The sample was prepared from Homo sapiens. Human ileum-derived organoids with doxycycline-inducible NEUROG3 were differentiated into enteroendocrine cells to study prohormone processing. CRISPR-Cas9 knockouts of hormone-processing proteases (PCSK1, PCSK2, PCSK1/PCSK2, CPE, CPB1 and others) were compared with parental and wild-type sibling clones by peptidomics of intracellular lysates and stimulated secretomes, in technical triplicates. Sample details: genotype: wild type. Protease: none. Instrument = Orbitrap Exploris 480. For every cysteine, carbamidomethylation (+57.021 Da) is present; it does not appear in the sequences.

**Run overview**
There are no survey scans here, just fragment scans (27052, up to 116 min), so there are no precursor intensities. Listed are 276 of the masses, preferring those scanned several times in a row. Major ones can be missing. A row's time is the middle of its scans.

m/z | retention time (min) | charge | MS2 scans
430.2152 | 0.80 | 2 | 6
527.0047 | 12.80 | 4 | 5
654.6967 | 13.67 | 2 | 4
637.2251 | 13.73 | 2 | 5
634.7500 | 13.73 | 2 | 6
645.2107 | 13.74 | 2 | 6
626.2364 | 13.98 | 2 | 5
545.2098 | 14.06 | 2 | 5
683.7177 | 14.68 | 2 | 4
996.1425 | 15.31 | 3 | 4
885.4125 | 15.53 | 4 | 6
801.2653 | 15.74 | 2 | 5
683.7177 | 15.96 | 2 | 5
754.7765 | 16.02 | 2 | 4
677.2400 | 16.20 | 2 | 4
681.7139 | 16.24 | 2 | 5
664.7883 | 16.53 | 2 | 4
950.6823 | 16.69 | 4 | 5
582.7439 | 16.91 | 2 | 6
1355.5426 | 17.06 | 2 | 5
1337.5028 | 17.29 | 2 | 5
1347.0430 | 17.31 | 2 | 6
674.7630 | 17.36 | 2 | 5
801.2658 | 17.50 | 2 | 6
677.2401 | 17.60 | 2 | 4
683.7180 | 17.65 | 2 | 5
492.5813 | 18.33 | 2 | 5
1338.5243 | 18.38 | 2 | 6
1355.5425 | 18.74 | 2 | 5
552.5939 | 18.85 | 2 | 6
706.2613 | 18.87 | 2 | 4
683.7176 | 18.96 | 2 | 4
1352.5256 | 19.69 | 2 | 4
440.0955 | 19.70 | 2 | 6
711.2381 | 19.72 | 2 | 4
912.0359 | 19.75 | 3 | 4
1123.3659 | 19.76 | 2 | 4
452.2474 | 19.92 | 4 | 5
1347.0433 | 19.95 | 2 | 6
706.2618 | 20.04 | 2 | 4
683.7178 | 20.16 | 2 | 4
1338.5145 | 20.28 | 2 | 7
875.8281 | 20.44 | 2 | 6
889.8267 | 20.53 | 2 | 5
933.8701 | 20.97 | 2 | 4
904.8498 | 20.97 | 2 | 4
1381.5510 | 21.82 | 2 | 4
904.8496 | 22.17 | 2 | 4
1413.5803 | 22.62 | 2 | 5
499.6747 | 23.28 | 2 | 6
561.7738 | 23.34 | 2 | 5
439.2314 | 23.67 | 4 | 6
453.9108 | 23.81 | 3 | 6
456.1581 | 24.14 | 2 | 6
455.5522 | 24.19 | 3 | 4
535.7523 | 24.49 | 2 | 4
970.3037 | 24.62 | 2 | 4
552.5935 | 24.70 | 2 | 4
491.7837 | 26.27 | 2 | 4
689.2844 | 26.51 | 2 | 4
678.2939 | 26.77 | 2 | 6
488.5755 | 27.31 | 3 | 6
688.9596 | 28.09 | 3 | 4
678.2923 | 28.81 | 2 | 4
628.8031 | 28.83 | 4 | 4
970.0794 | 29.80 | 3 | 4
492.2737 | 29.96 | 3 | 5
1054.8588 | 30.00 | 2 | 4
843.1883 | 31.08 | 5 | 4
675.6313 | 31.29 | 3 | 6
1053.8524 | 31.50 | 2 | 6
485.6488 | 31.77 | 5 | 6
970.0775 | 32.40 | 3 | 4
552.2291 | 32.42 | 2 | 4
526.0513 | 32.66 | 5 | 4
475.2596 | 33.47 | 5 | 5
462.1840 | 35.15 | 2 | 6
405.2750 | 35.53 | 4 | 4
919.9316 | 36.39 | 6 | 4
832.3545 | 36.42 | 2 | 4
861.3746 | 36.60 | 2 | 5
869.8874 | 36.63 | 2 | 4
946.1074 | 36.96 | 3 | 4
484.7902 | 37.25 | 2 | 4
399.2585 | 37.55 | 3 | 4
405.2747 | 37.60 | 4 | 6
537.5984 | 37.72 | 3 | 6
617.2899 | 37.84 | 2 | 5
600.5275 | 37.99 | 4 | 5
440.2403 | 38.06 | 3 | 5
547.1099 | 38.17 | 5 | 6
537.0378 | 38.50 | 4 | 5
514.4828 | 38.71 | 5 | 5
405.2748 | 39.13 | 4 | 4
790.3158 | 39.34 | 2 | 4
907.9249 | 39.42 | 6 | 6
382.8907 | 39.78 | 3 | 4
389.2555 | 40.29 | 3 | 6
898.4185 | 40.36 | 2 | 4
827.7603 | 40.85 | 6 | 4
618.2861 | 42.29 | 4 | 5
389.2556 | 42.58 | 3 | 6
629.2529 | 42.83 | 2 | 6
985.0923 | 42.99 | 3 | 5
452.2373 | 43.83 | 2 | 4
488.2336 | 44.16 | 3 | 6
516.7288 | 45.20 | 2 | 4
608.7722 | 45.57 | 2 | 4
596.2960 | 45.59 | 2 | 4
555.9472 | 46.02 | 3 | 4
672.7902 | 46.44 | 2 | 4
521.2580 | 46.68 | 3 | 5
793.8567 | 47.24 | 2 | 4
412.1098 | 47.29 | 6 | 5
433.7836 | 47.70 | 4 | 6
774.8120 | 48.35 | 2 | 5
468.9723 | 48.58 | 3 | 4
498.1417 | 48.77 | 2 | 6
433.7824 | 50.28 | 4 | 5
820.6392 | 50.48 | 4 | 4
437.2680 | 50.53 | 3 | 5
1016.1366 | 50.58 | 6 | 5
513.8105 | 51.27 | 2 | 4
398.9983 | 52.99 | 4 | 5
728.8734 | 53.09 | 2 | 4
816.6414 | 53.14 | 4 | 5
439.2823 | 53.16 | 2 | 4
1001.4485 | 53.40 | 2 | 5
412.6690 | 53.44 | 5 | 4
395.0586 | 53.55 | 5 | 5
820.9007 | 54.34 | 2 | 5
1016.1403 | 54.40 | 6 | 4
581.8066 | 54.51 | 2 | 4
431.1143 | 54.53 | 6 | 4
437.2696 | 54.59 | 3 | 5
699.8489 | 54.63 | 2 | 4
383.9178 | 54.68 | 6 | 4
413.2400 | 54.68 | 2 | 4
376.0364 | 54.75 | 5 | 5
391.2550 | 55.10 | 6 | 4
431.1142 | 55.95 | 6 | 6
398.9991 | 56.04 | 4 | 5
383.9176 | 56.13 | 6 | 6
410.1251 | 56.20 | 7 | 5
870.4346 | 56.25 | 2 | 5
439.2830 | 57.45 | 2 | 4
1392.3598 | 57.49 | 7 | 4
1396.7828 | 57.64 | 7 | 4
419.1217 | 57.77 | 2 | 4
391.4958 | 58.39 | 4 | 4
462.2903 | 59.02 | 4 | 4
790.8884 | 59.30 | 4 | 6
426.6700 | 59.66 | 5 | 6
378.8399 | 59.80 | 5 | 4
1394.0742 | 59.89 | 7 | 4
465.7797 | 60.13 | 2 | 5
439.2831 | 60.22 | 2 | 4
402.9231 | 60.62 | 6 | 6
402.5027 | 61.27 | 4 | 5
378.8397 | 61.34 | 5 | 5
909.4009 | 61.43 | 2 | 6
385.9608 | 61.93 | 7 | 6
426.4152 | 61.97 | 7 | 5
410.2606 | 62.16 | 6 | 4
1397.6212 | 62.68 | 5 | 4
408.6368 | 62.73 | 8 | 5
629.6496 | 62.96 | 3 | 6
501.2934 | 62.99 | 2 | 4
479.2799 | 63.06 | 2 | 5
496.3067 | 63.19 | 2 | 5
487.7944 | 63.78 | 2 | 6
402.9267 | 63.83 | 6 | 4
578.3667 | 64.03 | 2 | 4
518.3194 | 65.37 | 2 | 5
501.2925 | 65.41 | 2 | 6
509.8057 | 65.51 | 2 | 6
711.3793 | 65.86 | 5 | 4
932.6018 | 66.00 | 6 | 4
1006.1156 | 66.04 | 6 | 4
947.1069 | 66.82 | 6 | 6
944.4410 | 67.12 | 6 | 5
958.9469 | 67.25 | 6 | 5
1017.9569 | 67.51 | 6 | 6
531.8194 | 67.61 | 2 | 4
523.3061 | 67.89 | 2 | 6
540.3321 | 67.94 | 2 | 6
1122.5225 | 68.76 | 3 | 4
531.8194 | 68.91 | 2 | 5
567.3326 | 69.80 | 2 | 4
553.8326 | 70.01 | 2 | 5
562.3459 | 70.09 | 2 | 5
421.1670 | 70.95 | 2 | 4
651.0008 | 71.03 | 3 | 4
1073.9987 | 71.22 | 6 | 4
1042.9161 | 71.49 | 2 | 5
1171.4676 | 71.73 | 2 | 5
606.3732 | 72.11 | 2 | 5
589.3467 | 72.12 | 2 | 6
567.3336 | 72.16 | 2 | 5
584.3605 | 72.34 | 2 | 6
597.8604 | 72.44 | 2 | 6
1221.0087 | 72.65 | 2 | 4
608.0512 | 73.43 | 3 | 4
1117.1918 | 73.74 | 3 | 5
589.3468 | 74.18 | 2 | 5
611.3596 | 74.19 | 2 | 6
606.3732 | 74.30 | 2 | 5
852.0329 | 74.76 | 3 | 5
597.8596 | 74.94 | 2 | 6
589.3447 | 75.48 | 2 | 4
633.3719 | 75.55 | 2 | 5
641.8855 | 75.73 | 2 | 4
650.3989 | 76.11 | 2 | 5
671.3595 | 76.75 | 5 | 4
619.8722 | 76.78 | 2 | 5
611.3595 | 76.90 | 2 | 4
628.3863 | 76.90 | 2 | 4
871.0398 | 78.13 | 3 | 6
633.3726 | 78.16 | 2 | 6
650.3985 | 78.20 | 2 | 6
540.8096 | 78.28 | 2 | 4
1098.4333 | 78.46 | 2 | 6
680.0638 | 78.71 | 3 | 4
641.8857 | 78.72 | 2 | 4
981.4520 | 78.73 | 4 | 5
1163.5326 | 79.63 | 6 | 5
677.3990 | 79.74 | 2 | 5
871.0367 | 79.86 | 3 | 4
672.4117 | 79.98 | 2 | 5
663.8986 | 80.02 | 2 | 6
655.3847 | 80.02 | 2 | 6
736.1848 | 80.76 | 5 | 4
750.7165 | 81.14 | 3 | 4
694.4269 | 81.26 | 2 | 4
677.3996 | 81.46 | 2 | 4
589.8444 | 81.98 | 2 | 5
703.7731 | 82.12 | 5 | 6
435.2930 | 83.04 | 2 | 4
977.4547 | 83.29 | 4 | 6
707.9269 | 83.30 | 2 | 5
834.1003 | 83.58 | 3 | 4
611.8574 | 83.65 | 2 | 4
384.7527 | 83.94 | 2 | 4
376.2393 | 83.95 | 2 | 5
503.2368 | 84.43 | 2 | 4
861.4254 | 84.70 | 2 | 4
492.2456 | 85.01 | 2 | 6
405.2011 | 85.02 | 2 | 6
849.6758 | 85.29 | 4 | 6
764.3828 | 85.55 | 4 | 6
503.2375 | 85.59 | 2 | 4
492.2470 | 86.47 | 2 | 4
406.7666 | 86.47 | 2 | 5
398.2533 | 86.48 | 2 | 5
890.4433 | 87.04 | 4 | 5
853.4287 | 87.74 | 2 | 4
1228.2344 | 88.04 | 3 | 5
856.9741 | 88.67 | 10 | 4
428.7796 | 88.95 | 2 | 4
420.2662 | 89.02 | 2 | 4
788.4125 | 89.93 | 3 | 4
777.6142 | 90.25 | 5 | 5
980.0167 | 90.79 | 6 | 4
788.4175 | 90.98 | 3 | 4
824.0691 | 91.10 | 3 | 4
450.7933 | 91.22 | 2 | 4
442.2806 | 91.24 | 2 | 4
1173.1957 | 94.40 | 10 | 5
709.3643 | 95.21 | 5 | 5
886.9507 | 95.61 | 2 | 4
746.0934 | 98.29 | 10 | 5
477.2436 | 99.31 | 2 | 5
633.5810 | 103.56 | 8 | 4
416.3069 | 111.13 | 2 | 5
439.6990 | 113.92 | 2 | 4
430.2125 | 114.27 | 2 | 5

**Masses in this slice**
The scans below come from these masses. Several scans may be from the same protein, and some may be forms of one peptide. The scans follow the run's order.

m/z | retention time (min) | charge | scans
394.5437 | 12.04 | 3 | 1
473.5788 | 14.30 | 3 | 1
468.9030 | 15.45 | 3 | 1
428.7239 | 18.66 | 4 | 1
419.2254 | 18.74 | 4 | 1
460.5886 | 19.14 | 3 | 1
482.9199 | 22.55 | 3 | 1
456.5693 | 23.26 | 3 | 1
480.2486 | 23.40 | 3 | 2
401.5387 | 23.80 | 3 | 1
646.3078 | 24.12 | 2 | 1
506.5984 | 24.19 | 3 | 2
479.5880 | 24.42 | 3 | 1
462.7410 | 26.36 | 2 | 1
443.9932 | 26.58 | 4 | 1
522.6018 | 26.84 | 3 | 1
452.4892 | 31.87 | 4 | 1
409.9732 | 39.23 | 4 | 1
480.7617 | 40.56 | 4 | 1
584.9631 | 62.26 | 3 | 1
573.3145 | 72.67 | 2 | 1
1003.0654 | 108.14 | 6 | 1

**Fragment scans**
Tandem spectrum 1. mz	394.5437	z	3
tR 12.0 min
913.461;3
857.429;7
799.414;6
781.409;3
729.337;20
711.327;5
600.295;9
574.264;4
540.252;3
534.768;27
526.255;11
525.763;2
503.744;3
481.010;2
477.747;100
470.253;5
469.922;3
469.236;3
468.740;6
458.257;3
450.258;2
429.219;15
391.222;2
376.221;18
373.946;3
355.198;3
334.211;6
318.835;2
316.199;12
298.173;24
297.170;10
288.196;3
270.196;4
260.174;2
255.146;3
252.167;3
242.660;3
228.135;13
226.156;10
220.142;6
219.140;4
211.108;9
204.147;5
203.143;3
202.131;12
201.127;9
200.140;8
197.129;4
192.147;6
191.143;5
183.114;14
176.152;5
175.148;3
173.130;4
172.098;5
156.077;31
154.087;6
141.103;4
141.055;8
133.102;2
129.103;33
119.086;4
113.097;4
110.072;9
Fragment matches:
  156.077 y1+
  255.146 y2+
  600.295 y5+
  729.337 y6+
  857.429 y7+
  429.219 y7++
  477.747 y8++
  318.835 y8+++
  534.768 y9++
  228.135 b2+
  711.327 y6-H2O+
  468.740 y8-H2O++
  469.236 y8-NH3++
  525.763 y9-H2O++
  526.255 y9-NH3++
  211.108 b2-NH3+
  200.140 a2+
  226.156 int PK
  355.198 int PKE
  110.072 H immonium
Peptide call: INPKEGCKVH
Probability correct: 0.99
Source protein: Retinoic acid receptor responder protein 1 (RARRES1, P49788)

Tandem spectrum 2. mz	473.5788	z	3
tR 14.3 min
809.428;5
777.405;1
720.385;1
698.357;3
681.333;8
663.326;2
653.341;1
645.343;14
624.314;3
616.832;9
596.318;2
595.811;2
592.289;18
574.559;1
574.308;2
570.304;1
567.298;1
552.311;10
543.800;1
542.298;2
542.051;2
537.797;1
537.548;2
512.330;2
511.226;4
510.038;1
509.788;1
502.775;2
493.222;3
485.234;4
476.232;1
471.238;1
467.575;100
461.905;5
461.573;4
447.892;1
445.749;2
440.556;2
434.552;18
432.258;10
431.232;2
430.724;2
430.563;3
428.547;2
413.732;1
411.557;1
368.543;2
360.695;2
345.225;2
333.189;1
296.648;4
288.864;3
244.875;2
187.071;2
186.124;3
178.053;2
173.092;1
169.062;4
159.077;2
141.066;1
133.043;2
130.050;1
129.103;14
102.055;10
Fragment matches:
  345.225 y3+
  432.258 y4+
  592.289 y5+
  296.648 y5++
  720.385 y6+
  360.695 y6++
  777.405 y7+
  445.749 y8++
  552.311 y10++
  368.543 y10+++
  616.832 y11++
  411.557 y11+++
  645.343 y12++
  430.563 y12+++
  187.071 b2+
  543.800 y10-NH3++
  169.062 b2-H2O+
  511.226 b5-H2O+
  624.314 b6-H2O+
  681.333 b7-H2O+
  809.428 b8-H2O+
  485.234 b9-H2O++
  102.055 a1+
  159.077 a2+
  467.575 parent-H2O+++
  186.124 int GK
  133.043 C(cam) immonium
Peptide call: EGEGRLGKCSARV
Probability correct: 0.99
Source protein: Retinoic acid receptor responder protein 1 (RARRES1, P49788)

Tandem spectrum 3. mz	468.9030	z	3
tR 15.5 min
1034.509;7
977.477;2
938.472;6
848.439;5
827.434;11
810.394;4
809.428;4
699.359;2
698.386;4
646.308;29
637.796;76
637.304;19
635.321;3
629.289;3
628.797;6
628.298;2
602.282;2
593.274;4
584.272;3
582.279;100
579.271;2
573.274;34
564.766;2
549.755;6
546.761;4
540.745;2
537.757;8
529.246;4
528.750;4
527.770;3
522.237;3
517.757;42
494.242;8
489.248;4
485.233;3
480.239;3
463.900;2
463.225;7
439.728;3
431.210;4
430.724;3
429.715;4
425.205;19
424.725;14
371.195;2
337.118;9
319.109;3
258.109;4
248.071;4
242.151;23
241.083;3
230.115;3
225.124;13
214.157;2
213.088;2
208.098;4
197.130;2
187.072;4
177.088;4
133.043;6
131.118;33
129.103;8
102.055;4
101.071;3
Fragment matches:
  177.088 y2+
  337.118 y3+
  522.237 y5+
  635.321 y6+
  848.439 y8+
  424.725 y8++
  977.477 y9+
  489.248 y9++
  1034.509 y10+
  517.757 y10++
  582.279 y11++
  646.308 y12++
  431.210 y12+++
  242.151 b2+
  371.195 b3+
  319.109 y3-H2O+
  480.239 y9-H2O++
  573.274 y11-H2O++
  637.304 y12-H2O++
  637.796 y12-NH3++
  225.124 b2-NH3+
  214.157 a2+
  463.225 parent-NH3+++
  187.072 int EG
  230.115 int QE-CO
  248.071 int CS
  258.109 int QE
  101.071 Q immonium
  102.055 E immonium
  133.043 C(cam) immonium
Peptide call: LQEGEGRLGKCSA
Probability correct: 0.99
Source protein: Retinoic acid receptor responder protein 1 (RARRES1, P49788)

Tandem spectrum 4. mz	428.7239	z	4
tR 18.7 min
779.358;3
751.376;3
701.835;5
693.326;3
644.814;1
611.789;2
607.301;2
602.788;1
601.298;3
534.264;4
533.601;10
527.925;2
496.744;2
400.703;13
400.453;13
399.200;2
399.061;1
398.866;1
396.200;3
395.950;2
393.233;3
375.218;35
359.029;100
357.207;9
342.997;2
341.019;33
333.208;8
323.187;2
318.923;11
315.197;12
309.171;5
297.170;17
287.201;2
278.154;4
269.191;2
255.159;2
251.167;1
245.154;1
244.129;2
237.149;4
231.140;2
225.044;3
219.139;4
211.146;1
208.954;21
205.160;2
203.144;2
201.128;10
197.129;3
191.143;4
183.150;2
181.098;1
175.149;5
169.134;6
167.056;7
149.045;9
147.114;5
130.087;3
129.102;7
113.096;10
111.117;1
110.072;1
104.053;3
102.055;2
Fragment matches:
  644.814 y11++
  701.835 y12++
  751.376 y13++
  400.453 y14++++
  211.146 b2+
  693.326 y12-NH3++
  183.150 a2+
  102.055 E immonium
  104.053 M immonium
  400.703 y14++++ isotope
Peptide call: IPVNVPEAQEEMKEV
Probability correct: 0.35
Alternative assignments: another sequence or form - 0.65
Source protein: Bifunctional glutamate/proline--tRNA ligase (EPRS1, P07814), if the peptide is right

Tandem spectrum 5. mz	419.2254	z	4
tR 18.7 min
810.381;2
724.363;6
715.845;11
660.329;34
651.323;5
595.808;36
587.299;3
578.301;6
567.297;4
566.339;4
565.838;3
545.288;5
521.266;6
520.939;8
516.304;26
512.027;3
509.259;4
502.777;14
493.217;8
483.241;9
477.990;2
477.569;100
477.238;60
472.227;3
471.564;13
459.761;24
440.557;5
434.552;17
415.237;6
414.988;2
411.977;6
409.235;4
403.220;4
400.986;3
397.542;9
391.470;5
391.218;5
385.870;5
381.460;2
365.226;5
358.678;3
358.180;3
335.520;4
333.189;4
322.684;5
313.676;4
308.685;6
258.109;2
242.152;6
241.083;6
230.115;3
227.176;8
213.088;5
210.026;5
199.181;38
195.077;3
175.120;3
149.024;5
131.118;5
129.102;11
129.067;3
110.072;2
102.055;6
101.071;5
Fragment matches:
  175.120 y1+
  333.189 y3+
  493.217 y4+
  502.777 y9++
  335.520 y9+++
  567.297 y10++
  595.808 y11++
  397.542 y11+++
  660.329 y12++
  440.557 y12+++
  724.363 y13++
  483.241 y13+++
  520.939 y14+++
  227.176 b2+
  587.299 y11-NH3++
  651.323 y12-H2O++
  715.845 y13-NH3++
  199.181 a2+
  101.071 Q immonium
  102.055 E immonium
Peptide call: LLQEGEGRLGKCSAR
Probability correct: 0.99
Source protein: Retinoic acid receptor responder protein 1 (RARRES1, P49788)

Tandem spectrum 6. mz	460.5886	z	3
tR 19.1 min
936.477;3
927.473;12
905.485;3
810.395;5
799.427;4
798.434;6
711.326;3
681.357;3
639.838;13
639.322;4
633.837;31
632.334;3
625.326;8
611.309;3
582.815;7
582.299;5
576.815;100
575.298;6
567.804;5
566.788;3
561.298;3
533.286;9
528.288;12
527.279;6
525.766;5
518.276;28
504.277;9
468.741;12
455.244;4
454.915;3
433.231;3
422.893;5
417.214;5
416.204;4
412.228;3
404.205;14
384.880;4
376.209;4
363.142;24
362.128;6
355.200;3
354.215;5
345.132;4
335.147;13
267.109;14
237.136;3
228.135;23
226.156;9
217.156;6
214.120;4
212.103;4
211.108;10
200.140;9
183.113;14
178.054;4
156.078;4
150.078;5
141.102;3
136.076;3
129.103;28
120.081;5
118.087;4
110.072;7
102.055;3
Relative to scan 1, the neutral mass is about 198.13 Da heavier. Recurring here: that scan's b2+. Moved by the same mass, divided by the ion's charge: scan 1's y1+ to 354.215 (y3+ here), y5+ to 798.434 (y7+ here), y7++ to 528.288 (y9++ here), y8++ to 576.815 (y10++ here), y8+++ to 384.880 (y10+++ here).
Fragment matches:
  118.087 y1+
  217.156 y2+
  354.215 y3+
  798.434 y7+
  528.288 y9++
  576.815 y10++
  384.880 y10+++
  633.837 y11++
  422.893 y11+++
  228.135 b2+
  927.473 b8+
  582.299 b10++
  567.804 y10-H2O++
  625.326 y11-NH3++
  211.108 b2-NH3+
  200.140 a2+
  454.915 parent-NH3+++
  212.103 int NP
  226.156 int PK
  237.136 int VH
  355.200 int PKE
  102.055 E immonium
  110.072 H immonium
  455.244 parent-NH3+++ isotope
Peptide call: INPKEGCKVHVV
Probability correct: 0.99
Source protein: Retinoic acid receptor responder protein 1 (RARRES1, P49788)

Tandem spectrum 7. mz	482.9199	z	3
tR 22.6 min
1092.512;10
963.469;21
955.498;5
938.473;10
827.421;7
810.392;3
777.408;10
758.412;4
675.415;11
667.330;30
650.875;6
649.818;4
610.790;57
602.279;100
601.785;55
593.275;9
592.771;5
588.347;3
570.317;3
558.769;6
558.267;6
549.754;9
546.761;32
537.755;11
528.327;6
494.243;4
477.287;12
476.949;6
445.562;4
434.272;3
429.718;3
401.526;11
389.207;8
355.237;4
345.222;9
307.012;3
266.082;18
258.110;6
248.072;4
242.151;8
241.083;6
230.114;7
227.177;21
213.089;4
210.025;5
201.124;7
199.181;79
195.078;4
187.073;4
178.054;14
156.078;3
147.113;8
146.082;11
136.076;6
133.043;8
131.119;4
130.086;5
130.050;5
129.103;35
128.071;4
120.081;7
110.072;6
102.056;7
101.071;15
Compared with scan 5, the neutral mass is about 227.13 Da lighter. Shared peaks include that scan's b2+. Shifted by that mass, divided by the ion's charge: scan 5's y4+ to 266.082 (y2+ here), y9++ to 389.207 (y7++ here), y12++ to 546.761 (y10++ here), y13++ to 610.790 (y11++ here).
Fragment matches:
  266.082 y2+
  777.408 y7+
  389.207 y7++
  963.469 y9+
  1092.512 y10+
  546.761 y10++
  610.790 y11++
  667.330 y12++
  227.177 b2+
  355.237 b3+
  248.072 y2-H2O+
  537.755 y10-H2O++
  601.785 y11-H2O++
  602.279 y11-NH3++
  199.181 a2+
  187.073 int EG
  230.114 int QE-CO
  242.151 int LQ
  258.110 int QE
  101.071 Q immonium
  102.056 E immonium
  133.043 C(cam) immonium
Peptide call: LLQEGEGRLGKCS
Probability correct: 0.99
Source protein: Retinoic acid receptor responder protein 1 (RARRES1, P49788)

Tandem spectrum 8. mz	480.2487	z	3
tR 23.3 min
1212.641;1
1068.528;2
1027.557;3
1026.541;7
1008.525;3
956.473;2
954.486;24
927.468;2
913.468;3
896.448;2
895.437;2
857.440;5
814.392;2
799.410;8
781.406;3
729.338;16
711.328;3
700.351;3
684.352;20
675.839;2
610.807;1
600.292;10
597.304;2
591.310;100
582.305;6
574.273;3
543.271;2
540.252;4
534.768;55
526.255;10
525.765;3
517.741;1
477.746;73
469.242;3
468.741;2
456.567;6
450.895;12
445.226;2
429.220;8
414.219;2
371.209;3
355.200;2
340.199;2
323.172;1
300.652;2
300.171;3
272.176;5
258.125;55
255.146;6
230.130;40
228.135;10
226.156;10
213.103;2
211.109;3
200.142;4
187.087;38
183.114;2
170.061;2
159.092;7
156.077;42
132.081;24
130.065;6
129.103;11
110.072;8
Against scan 1, this peptide measures about 257.12 Da heavier. The peaks in common include that scan's y1+, y2+, y5+, y6+, y7+, y7++, y8++ and y9++.
Fragment matches:
  156.077 y1+
  255.146 y2+
  543.271 y4+
  600.292 y5+
  300.652 y5++
  729.338 y6+
  857.440 y7+
  429.220 y7++
  954.486 y8+
  477.746 y8++
  1068.528 y9+
  534.768 y9++
  591.310 y10++
  684.352 y11++
  456.567 y11+++
  258.125 b2+
  371.209 b3+
  582.305 b5+
  711.328 y6-H2O+
  468.741 y8-H2O++
  525.765 y9-H2O++
  526.255 y9-NH3++
  675.839 y11-NH3++
  230.130 a2+
  200.142 int IN-CO
  226.156 int PK
  228.135 int IN
  272.176 int WI-CO
  300.171 int WI
  340.199 int NPK
  355.200 int PKE
  445.226 int GCKV
  469.242 int NPKE
  700.351 int PKEGCK
  110.072 H immonium
  159.092 W immonium
Peptide call: AWINPKEGCKVH
Probability correct: 0.99
Source protein: Retinoic acid receptor responder protein 1 (RARRES1, P49788)

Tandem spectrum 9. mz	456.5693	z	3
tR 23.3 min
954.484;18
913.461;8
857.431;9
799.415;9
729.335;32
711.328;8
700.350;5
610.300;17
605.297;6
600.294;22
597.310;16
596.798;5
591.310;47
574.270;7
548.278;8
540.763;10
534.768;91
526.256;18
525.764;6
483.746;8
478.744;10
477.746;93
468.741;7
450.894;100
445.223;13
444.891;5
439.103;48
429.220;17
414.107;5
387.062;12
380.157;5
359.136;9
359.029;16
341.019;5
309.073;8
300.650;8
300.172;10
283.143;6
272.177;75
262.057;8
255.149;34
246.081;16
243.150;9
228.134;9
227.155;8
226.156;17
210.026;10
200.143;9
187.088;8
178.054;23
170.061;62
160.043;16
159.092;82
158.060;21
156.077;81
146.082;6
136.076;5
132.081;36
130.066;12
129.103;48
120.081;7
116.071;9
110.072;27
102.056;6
Compared with scan 8, the neutral mass is about 71.04 Da lighter. The peaks in common include that scan's y5++, y6+, y7+, y7++, y8+, y8++, y9++ and y10++. Shifted by that mass: that scan's b3+ to 300.172 (b2+ here).
Fragment matches:
  156.077 y1+
  255.149 y2+
  600.294 y5+
  300.650 y5++
  729.335 y6+
  857.431 y7+
  429.220 y7++
  954.484 y8+
  477.746 y8++
  534.768 y9++
  591.310 y10++
  300.172 b2+
  711.328 y6-H2O+
  468.741 y8-H2O++
  525.764 y9-H2O++
  526.256 y9-NH3++
  548.278 b9-H2O++
  272.177 a2+
  450.894 parent-NH3+++
  226.156 int PK
  228.134 int IN
  445.223 int GCKV
  700.350 int PKEGCK
  102.056 E immonium
  110.072 H immonium
  159.092 W immonium
Peptide call: WINPKEGCKVH
Probability correct: 0.99
Source protein: Retinoic acid receptor responder protein 1 (RARRES1, P49788)

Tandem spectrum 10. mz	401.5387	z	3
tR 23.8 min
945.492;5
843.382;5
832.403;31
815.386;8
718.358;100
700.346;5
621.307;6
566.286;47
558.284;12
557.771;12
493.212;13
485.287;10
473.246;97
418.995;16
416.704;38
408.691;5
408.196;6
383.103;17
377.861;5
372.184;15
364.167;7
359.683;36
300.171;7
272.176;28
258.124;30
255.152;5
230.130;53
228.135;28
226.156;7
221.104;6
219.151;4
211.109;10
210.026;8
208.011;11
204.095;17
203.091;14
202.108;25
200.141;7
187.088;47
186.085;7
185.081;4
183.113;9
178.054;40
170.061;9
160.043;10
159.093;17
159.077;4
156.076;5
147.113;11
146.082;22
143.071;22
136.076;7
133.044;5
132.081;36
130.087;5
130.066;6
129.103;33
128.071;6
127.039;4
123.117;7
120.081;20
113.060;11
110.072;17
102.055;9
Against scan 8, the neutral mass is about 236.13 Da lighter. Shared peaks include scan 8's b2+. Shifted by that mass, divided by the ion's charge: that scan's y5+ to 364.167 (y3+ here), y6+ to 493.212 (y4+ here), y7+ to 621.307 (y5+ here), y8+ to 718.358 (y6+ here), y8++ to 359.683 (y6++ here).
Fragment matches:
  147.113 y1+
  364.167 y3+
  493.212 y4+
  621.307 y5+
  718.358 y6+
  359.683 y6++
  832.403 y7+
  416.704 y7++
  945.492 y8+
  473.246 y8++
  566.286 y9++
  377.861 y9+++
  258.124 b2+
  129.103 y1-H2O+
  130.087 y1-NH3+
  700.346 y6-H2O+
  408.196 y7-NH3++
  557.771 y9-NH3++
  230.130 a2+
  200.141 int IN-CO
  226.156 int PK
  228.135 int IN
  272.176 int WI-CO
  300.171 int WI
  102.055 E immonium
  133.044 C(cam) immonium
  159.093 W immonium
Peptide call: AWINPKEGCK
Probability correct: 0.99
Source protein: Retinoic acid receptor responder protein 1 (RARRES1, P49788)

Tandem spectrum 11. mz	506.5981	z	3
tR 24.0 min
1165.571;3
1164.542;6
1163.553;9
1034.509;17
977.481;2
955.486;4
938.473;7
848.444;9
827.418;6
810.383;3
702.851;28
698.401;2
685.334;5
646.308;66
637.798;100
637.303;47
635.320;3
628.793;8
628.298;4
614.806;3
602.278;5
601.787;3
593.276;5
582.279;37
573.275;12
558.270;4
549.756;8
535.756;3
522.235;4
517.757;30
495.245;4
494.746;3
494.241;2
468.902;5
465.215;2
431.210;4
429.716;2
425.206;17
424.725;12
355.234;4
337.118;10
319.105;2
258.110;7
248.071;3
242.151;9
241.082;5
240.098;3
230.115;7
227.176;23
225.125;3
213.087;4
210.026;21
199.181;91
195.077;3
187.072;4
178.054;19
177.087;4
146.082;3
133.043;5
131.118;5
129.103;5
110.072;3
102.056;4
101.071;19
Against scan 7, this peptide measures about 71.03 Da heavier. Shared peaks include that scan's b2+ and b3+. Shifted by that mass, divided by the ion's charge: that scan's y2+ to 337.118 (y3+ here), y7+ to 848.444 (y8+ here), y7++ to 424.725 (y8++ here), y9+ to 1034.509 (y10+ here), y10+ to 1163.553 (y11+ here).
Fragment matches:
  177.087 y2+
  337.118 y3+
  465.215 y4+
  522.235 y5+
  635.320 y6+
  848.444 y8+
  424.725 y8++
  977.481 y9+
  1034.509 y10+
  517.757 y10++
  1163.553 y11+
  582.279 y11++
  646.308 y12++
  431.210 y12+++
  702.851 y13++
  468.902 y13+++
  227.176 b2+
  355.234 b3+
  319.105 y3-H2O+
  573.275 y11-H2O++
  637.303 y12-H2O++
  637.798 y12-NH3++
  199.181 a2+
  187.072 int EG
  230.115 int QE-CO
  240.098 int QE-H2O
  242.151 int LQ
  248.071 int CS
  258.110 int QE
  101.071 Q immonium
  102.056 E immonium
  133.043 C(cam) immonium
Peptide call: LLQEGEGRLGKCSA
Probability correct: 0.99
Source protein: Retinoic acid receptor responder protein 1 (RARRES1, P49788)

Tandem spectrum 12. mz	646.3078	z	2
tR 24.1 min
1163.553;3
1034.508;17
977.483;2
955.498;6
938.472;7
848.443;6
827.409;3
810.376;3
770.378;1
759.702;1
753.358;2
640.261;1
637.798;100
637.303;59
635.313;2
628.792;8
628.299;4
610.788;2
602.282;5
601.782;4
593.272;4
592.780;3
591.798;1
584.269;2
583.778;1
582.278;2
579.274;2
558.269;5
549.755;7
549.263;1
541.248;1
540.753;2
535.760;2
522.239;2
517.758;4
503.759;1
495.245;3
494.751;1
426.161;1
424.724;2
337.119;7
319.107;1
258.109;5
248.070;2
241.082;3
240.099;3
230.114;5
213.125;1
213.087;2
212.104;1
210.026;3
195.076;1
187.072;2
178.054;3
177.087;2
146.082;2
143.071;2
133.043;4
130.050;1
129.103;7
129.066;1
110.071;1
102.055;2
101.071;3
Against scan 3, this peptide measures about 113.09 Da lighter. Shared peaks include scan 3's y5+, y6+, y8+, y8++, y9+, y10+, y10++ and y11++. Moved by the same mass: scan 3's b3+ to 258.109 (b2+ here).
Fragment matches:
  177.087 y2+
  337.119 y3+
  522.239 y5+
  635.313 y6+
  848.443 y8+
  424.724 y8++
  977.483 y9+
  1034.508 y10+
  517.758 y10++
  1163.553 y11+
  582.278 y11++
  258.109 b2+
  770.378 b7+
  827.409 b8+
  955.498 b9+
  558.269 b10++
  601.782 b11++
  319.107 y3-H2O+
  240.099 b2-H2O+
  241.082 b2-NH3+
  426.161 b4-H2O+
  640.261 b6-NH3+
  753.358 b7-NH3+
  810.376 b8-NH3+
  938.472 b9-NH3+
  549.263 b10-H2O++
  549.755 b10-NH3++
  592.780 b11-H2O++
  593.272 b11-NH3++
  101.071 a1+
  230.114 a2+
  637.303 parent-H2O++
  637.798 parent-NH3++
  187.072 int EG
  248.070 int CS
  102.055 E immonium
  133.043 C(cam) immonium
  602.282 b11++ isotope
Peptide call: QEGEGRLGKCSA
Probability correct: 0.99
Source protein: Retinoic acid receptor responder protein 1 (RARRES1, P49788)

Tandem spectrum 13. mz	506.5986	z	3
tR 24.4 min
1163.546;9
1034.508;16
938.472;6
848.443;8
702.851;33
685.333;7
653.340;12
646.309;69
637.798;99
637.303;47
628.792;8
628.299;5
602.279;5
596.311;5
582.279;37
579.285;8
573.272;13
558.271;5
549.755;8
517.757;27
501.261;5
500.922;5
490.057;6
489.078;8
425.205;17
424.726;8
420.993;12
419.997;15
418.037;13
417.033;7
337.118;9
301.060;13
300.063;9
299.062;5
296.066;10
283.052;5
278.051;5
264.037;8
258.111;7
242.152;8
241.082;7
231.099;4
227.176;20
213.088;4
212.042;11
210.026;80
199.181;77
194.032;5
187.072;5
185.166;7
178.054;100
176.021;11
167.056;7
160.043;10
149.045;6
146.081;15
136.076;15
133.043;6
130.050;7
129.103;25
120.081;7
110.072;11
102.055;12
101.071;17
The same precursor as scan 11 and at about the same time. The peaks in common include scan 11's y8+, y8++, y10+, y10++, y11+, y11++, y12++ and y13++.
Fragment matches:
  337.118 y3+
  848.443 y8+
  424.726 y8++
  1034.508 y10+
  517.757 y10++
  1163.546 y11+
  582.279 y11++
  646.309 y12++
  702.851 y13++
  227.176 b2+
  573.272 y11-H2O++
  637.303 y12-H2O++
  637.798 y12-NH3++
  199.181 a2+
  500.922 parent-NH3+++
  187.072 int EG
  242.152 int LQ
  258.111 int QE
  101.071 Q immonium
  102.055 E immonium
  133.043 C(cam) immonium
  501.261 parent-NH3+++ isotope
Peptide call: LLQEGEGRLGKCSA
Probability correct: 0.90
Source protein: Retinoic acid receptor responder protein 1 (RARRES1, P49788)

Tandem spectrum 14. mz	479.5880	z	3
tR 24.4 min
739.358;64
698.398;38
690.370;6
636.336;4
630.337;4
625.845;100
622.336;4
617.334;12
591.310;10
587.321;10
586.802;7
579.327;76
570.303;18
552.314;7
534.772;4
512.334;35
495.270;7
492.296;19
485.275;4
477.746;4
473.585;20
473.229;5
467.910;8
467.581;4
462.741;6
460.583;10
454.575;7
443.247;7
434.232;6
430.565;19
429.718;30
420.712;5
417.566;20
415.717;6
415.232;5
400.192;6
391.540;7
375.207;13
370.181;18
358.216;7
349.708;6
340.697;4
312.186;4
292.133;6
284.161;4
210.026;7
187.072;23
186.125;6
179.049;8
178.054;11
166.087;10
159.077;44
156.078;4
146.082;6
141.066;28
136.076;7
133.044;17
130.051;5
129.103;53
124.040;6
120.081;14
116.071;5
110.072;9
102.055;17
Fragment matches:
  166.087 y1+
  492.296 y4+
  579.327 y5+
  739.358 y6+
  370.181 y6++
  434.232 y7++
  462.741 y8++
  625.845 y11++
  417.566 y11+++
  690.370 y12++
  460.583 y12+++
  187.072 b2+
  400.192 b4+
  570.303 b6+
  698.398 b7+
  349.708 b7++
  429.718 b8++
  473.229 b9++
  586.802 b11++
  636.336 b12++
  617.334 y11-NH3++
  495.270 b5-H2O+
  340.697 b7-H2O++
  420.712 b8-H2O++
  159.077 a2+
  473.585 parent-H2O+++
  186.125 int GK
  102.055 E immonium
  120.081 F immonium
  133.044 C(cam) immonium
Peptide call: GEGRLGKCSARVF
Probability correct: 0.99
Source protein: Retinoic acid receptor responder protein 1 (RARRES1, P49788)

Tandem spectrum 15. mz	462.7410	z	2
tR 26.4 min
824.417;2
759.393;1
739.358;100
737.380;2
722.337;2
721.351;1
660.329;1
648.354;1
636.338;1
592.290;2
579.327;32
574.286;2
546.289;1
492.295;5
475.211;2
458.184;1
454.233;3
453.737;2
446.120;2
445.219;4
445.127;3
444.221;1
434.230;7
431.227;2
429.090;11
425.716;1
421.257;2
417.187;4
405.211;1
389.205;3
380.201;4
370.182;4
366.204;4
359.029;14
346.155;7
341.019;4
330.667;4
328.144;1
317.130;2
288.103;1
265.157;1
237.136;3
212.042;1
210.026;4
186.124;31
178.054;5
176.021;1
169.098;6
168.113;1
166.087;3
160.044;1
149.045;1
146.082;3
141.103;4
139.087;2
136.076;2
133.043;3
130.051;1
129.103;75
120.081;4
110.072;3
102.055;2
Compared with scan 14, the neutral mass is about 512.27 Da lighter. The peaks in common include scan 14's y1+, y4+, y5+, y6+, y6++ and y7++. Shifted by that mass, divided by the ion's charge: scan 14's b7+ to 186.124 (b2+ here), b11++ to 330.667 (b6++ here), b12++ to 380.201 (b7++ here).
Fragment matches:
  166.087 y1+
  265.157 y2+
  421.257 y3+
  492.295 y4+
  579.327 y5+
  739.358 y6+
  370.182 y6++
  434.230 y7++
  186.124 b2+
  346.155 b3+
  660.329 b6+
  330.667 b6++
  759.393 b7+
  380.201 b7++
  721.351 y6-H2O+
  722.337 y6-NH3+
  425.716 y7-NH3++
  168.113 b2-H2O+
  169.098 b2-NH3+
  328.144 b3-H2O+
  453.737 parent-H2O++
  475.211 int CSAR
  120.081 F immonium
  133.043 C(cam) immonium
Peptide call: GKCSARVF
Probability correct: 0.99
Source protein: Retinoic acid receptor responder protein 1 (RARRES1, P49788)

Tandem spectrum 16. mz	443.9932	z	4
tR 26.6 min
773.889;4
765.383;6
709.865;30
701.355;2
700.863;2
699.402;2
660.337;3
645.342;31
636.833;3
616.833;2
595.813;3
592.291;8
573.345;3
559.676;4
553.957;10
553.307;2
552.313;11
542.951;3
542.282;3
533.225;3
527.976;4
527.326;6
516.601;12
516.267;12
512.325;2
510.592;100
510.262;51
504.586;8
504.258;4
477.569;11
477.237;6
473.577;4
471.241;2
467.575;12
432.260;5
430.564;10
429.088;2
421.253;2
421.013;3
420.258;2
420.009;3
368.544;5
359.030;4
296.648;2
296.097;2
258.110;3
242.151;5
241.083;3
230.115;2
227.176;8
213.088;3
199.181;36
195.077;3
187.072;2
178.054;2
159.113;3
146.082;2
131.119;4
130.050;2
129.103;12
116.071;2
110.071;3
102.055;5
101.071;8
Relative to scan 5, the neutral mass is about 99.07 Da heavier. Recurring here: that scan's b2+. Moved by the same mass, divided by the ion's charge: that scan's y3+ to 432.260 (y4+ here), y4+ to 592.291 (y5+ here), y9++ to 552.313 (y10++ here), y9+++ to 368.544 (y10+++ here), y10++ to 616.833 (y11++ here).
Fragment matches:
  432.260 y4+
  592.291 y5+
  296.648 y5++
  552.313 y10++
  368.544 y10+++
  616.833 y11++
  645.342 y12++
  430.564 y12+++
  709.865 y13++
  473.577 y13+++
  773.889 y14++
  516.267 y14+++
  553.957 y15+++
  227.176 b2+
  636.833 y12-NH3++
  700.863 y13-H2O++
  701.355 y13-NH3++
  765.383 y14-NH3++
  199.181 a2+
  101.071 Q immonium
  102.055 E immonium
  516.601 y14+++ isotope
Peptide call: LLQEGEGRLGKCSARV
Probability correct: 0.99
Source protein: Retinoic acid receptor responder protein 1 (RARRES1, P49788)

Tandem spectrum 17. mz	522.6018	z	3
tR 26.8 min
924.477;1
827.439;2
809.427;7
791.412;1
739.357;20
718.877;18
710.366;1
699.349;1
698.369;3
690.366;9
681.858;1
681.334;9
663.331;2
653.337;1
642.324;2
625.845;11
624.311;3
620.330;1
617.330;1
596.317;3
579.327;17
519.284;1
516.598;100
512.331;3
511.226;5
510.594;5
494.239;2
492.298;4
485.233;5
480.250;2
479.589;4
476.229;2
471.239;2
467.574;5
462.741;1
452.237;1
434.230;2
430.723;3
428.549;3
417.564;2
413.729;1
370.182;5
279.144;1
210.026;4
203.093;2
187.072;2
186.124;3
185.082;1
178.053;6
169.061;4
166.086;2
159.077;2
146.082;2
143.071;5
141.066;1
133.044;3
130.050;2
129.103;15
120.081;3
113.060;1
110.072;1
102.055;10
Relative to scan 14, this peptide measures about 129.04 Da heavier. Shared peaks include scan 14's y5+, y6+, y6++, y7++, y8++, y11++, y11+++ and y12++. Moved by the same mass, divided by the ion's charge: that scan's b6+ to 699.349 (b7+ here), b7+ to 827.439 (b8+ here), b8++ to 494.239 (b9++ here).
Fragment matches:
  166.086 y1+
  492.298 y4+
  579.327 y5+
  739.357 y6+
  370.182 y6++
  434.230 y7++
  924.477 y8+
  462.741 y8++
  519.284 y9++
  625.845 y11++
  417.564 y11+++
  690.366 y12++
  718.877 y13++
  479.589 y13+++
  187.072 b2+
  642.324 b6+
  699.349 b7+
  827.439 b8+
  494.239 b9++
  617.330 y11-NH3++
  681.858 y12-NH3++
  710.366 y13-NH3++
  169.061 b2-H2O+
  511.226 b5-H2O+
  624.311 b6-H2O+
  681.334 b7-H2O+
  809.427 b8-H2O+
  485.233 b9-H2O++
  102.055 a1+
  159.077 a2+
  516.598 parent-H2O+++
  186.124 int GK
  120.081 F immonium
  133.044 C(cam) immonium
Peptide call: EGEGRLGKCSARVF
Probability correct: 0.99
Source protein: Retinoic acid receptor responder protein 1 (RARRES1, P49788)

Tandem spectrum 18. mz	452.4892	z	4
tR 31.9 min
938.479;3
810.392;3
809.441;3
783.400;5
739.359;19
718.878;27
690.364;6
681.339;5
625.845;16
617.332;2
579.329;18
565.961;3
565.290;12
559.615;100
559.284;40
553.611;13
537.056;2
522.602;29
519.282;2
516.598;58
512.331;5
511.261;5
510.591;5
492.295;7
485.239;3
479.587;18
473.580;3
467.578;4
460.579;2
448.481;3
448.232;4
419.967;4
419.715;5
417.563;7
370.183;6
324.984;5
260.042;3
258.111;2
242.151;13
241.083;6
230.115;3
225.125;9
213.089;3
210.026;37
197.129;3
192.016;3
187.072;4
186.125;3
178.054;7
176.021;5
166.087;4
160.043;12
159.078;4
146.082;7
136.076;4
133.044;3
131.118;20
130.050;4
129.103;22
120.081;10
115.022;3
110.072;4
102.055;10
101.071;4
Compared with scan 17, this peptide measures about 241.14 Da heavier. The peaks in common include that scan's y6+, y6++, y9++, y11++, y11+++, y12++, y13++ and y13+++.
Fragment matches:
  166.087 y1+
  492.295 y4+
  579.329 y5+
  739.359 y6+
  370.183 y6++
  519.282 y9++
  625.845 y11++
  417.563 y11+++
  690.364 y12++
  460.579 y12+++
  718.878 y13++
  479.587 y13+++
  783.400 y14++
  522.602 y14+++
  565.290 y15+++
  242.151 b2+
  617.332 y11-NH3++
  225.125 b2-NH3+
  448.232 parent-NH3++++
  101.071 Q immonium
  102.055 E immonium
  120.081 F immonium
  133.044 C(cam) immonium
  448.481 parent-NH3++++ isotope
Peptide call: LQEGEGRLGKCSARVF
Probability correct: 0.99
Source protein: Retinoic acid receptor responder protein 1 (RARRES1, P49788)

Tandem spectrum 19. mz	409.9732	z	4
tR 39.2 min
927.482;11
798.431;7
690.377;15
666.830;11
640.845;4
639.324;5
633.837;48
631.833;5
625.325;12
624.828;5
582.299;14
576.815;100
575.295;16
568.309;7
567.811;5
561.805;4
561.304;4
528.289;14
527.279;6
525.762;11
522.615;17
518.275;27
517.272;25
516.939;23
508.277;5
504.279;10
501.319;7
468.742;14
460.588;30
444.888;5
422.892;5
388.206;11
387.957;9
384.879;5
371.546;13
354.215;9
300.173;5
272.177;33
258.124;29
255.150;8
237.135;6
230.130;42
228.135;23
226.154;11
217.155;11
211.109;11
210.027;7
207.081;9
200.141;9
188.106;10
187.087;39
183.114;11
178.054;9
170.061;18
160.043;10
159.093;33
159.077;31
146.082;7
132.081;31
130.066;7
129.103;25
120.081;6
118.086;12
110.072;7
Compared with scan 8, the neutral mass is about 198.14 Da heavier. The peaks in common include scan 8's b2+ and b5+. Moved by the same mass, divided by the ion's charge: scan 8's y1+ to 354.215 (y3+ here), y5+ to 798.431 (y7+ here), y6+ to 927.482 (y8+ here), y7++ to 528.289 (y9++ here), y8++ to 576.815 (y10++ here).
Fragment matches:
  118.086 y1+
  217.155 y2+
  354.215 y3+
  798.431 y7+
  927.482 y8+
  528.289 y9++
  576.815 y10++
  384.879 y10+++
  633.837 y11++
  422.892 y11+++
  690.377 y12++
  460.588 y12+++
  522.615 y13+++
  258.124 b2+
  582.299 b5+
  567.811 y10-H2O++
  624.828 y11-H2O++
  625.325 y11-NH3++
  230.130 a2+
  200.141 int IN-CO
  226.154 int PK
  228.135 int IN
  237.135 int VH
  272.177 int WI-CO
  300.173 int WI
  110.072 H immonium
  159.093 W immonium
Peptide call: AWINPKEGCKVHVV
Probability correct: 0.99
Source protein: Retinoic acid receptor responder protein 1 (RARRES1, P49788)

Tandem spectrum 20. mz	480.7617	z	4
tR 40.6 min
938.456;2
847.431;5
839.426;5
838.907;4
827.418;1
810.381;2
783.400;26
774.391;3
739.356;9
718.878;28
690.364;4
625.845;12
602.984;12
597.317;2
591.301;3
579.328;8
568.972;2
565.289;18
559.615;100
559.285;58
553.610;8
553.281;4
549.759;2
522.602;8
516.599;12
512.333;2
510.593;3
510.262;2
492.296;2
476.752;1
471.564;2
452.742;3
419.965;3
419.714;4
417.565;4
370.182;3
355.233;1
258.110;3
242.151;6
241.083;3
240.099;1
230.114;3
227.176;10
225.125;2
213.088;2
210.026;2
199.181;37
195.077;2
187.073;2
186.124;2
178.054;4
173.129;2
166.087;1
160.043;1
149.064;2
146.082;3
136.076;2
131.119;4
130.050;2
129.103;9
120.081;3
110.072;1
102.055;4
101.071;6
Against scan 18, the neutral mass is about 113.09 Da heavier. Recurring here: scan 18's y6++, y11++, y11+++, y12++, y13++, y14++, y14+++ and y15+++. Moved by the same mass: scan 18's b2+ to 355.233 (b3+ here).
Fragment matches:
  166.087 y1+
  492.296 y4+
  579.328 y5+
  739.356 y6+
  370.182 y6++
  625.845 y11++
  417.565 y11+++
  690.364 y12++
  718.878 y13++
  783.400 y14++
  522.602 y14+++
  847.431 y15++
  565.289 y15+++
  602.984 y16+++
  227.176 b2+
  355.233 b3+
  774.391 y14-H2O++
  199.181 a2+
  186.124 int GK
  187.073 int EG
  230.114 int QE-CO
  240.099 int QE-H2O
  242.151 int LQ
  258.110 int QE
  101.071 Q immonium
  102.055 E immonium
  120.081 F immonium
Peptide call: LLQEGEGRLGKCSARVF
Probability correct: 0.99
Source protein: Retinoic acid receptor responder protein 1 (RARRES1, P49788)

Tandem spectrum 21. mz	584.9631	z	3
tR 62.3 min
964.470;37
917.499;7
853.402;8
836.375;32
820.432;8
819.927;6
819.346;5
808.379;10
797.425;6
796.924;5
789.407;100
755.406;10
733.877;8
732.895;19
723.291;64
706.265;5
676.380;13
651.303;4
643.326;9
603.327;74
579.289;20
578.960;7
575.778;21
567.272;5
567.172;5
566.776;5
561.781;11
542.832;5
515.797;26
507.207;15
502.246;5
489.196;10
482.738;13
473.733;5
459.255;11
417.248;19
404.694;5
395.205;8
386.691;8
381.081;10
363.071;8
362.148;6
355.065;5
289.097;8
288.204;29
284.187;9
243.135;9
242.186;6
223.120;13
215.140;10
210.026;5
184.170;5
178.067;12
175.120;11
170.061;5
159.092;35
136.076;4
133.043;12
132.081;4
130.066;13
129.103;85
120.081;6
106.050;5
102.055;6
Fragment matches:
  175.120 y1+
  288.204 y2+
  417.248 y3+
  603.327 y4+
  789.407 y5+
  395.205 y5++
  917.499 y6+
  459.255 y6++
  515.797 y7++
  732.895 y10++
  796.924 y11++
  289.097 b2+
  723.291 b5+
  362.148 b5++
  836.375 b6+
  964.470 b7+
  482.738 b7++
  575.778 b8++
  386.691 y5-NH3++
  706.265 b5-NH3+
  819.346 b6-NH3+
  473.733 b7-H2O++
  566.776 b8-H2O++
  133.043 a1+
  808.379 a6+
  578.960 parent-H2O+++
  579.289 parent-NH3+++
  215.140 int EL-CO
  242.186 int LK
  243.135 int EL
  102.055 E immonium
  136.076 Y immonium
  159.092 W immonium
  797.425 y11++ isotope
Peptide call: CQYRDLKWWELR
Probability correct: 0.99
Source protein: Pro-epidermal growth factor (EGF, P01133)

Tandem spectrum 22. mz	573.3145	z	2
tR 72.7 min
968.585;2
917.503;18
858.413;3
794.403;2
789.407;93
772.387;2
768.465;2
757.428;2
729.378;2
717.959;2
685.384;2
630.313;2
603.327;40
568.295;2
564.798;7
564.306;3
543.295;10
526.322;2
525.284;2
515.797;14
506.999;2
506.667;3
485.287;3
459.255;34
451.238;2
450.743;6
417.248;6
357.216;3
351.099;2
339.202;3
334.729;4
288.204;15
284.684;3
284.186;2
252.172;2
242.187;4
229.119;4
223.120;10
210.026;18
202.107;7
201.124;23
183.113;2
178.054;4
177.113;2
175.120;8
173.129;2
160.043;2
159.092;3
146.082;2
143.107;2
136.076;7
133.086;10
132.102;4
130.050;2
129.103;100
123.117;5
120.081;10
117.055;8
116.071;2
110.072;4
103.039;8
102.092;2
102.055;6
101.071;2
Relative to scan 21, this peptide measures about 607.25 Da lighter. Recurring here: scan 21's y1+, y2+, y3+, y4+, y5+, y6+, y6++ and y7++. Moved by the same mass: that scan's b6+ to 229.119 (b2+ here), b7+ to 357.216 (b3+ here).
Fragment matches:
  175.120 y1+
  288.204 y2+
  417.248 y3+
  603.327 y4+
  789.407 y5+
  917.503 y6+
  459.255 y6++
  515.797 y7++
  229.119 b2+
  357.216 b3+
  543.295 b4+
  729.378 b5+
  858.413 b6+
  772.387 y5-NH3+
  450.743 y6-NH3++
  339.202 b3-H2O+
  525.284 b4-H2O+
  201.124 a2+
  564.306 parent-H2O++
  564.798 parent-NH3++
  242.187 int LK
  102.055 E immonium
  159.092 W immonium
Peptide call: DLKWWELR
Probability correct: 0.90
Source protein: Pro-epidermal growth factor (EGF, P01133)

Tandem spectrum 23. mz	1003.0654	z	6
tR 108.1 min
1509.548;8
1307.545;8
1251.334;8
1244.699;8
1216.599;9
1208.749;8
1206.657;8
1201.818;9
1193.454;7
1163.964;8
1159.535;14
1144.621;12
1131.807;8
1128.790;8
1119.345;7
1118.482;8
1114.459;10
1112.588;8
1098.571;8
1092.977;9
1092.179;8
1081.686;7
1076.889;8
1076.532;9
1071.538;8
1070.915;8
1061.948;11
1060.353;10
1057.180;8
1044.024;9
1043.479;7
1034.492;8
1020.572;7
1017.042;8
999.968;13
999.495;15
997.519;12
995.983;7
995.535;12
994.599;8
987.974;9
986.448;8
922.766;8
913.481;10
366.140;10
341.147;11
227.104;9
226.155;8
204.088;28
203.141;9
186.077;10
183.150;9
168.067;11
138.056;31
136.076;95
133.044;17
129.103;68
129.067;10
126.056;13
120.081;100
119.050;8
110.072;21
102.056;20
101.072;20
Fragment matches: no assignments
Peptide call: no confident match

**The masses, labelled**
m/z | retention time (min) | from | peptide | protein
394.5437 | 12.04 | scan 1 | INPKEGCKVH | RARRES1
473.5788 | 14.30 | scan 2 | EGEGRLGKCSARV | RARRES1
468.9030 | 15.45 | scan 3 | LQEGEGRLGKCSA | RARRES1
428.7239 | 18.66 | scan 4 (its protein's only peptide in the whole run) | IPVNVPEAQEEMKEV (only a guess) | EPRS1, if the peptide is right (rests on one peptide)
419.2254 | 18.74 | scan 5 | LLQEGEGRLGKCSAR | RARRES1
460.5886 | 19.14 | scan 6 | INPKEGCKVHVV | RARRES1
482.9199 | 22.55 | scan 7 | LLQEGEGRLGKCS | RARRES1
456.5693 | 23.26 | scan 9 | WINPKEGCKVH | RARRES1
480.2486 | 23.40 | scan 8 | AWINPKEGCKVH | RARRES1
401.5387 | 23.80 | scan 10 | AWINPKEGCK | RARRES1
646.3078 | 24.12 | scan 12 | QEGEGRLGKCSA | RARRES1
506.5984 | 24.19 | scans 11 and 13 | LLQEGEGRLGKCSA | RARRES1
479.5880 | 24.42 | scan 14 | GEGRLGKCSARVF | RARRES1
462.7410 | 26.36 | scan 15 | GKCSARVF | RARRES1
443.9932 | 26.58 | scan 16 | LLQEGEGRLGKCSARV | RARRES1
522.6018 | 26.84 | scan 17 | EGEGRLGKCSARVF | RARRES1
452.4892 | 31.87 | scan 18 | LQEGEGRLGKCSARVF | RARRES1
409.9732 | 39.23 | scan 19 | AWINPKEGCKVHVV | RARRES1
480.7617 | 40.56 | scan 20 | LLQEGEGRLGKCSARVF | RARRES1
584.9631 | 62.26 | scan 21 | CQYRDLKWWELR | EGF
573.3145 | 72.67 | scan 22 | DLKWWELR | EGF
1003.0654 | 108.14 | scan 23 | no label | -

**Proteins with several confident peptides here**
- Scans 1, 2, 3, 5, 6, 7, 8, 9, 10, 11, 12, 13, 14, 15, 16, 17, 18, 19 and 20: 18 peptides of Retinoic acid receptor responder protein 1 (RARRES1, P49788). These scans cover residues 91-104 and 115-131 of its 294 residues.
- Scans 21 and 22: 2 peptides of Pro-epidermal growth factor (EGF, P01133). These scans cover residues 1012-1023 of its 1207 residues.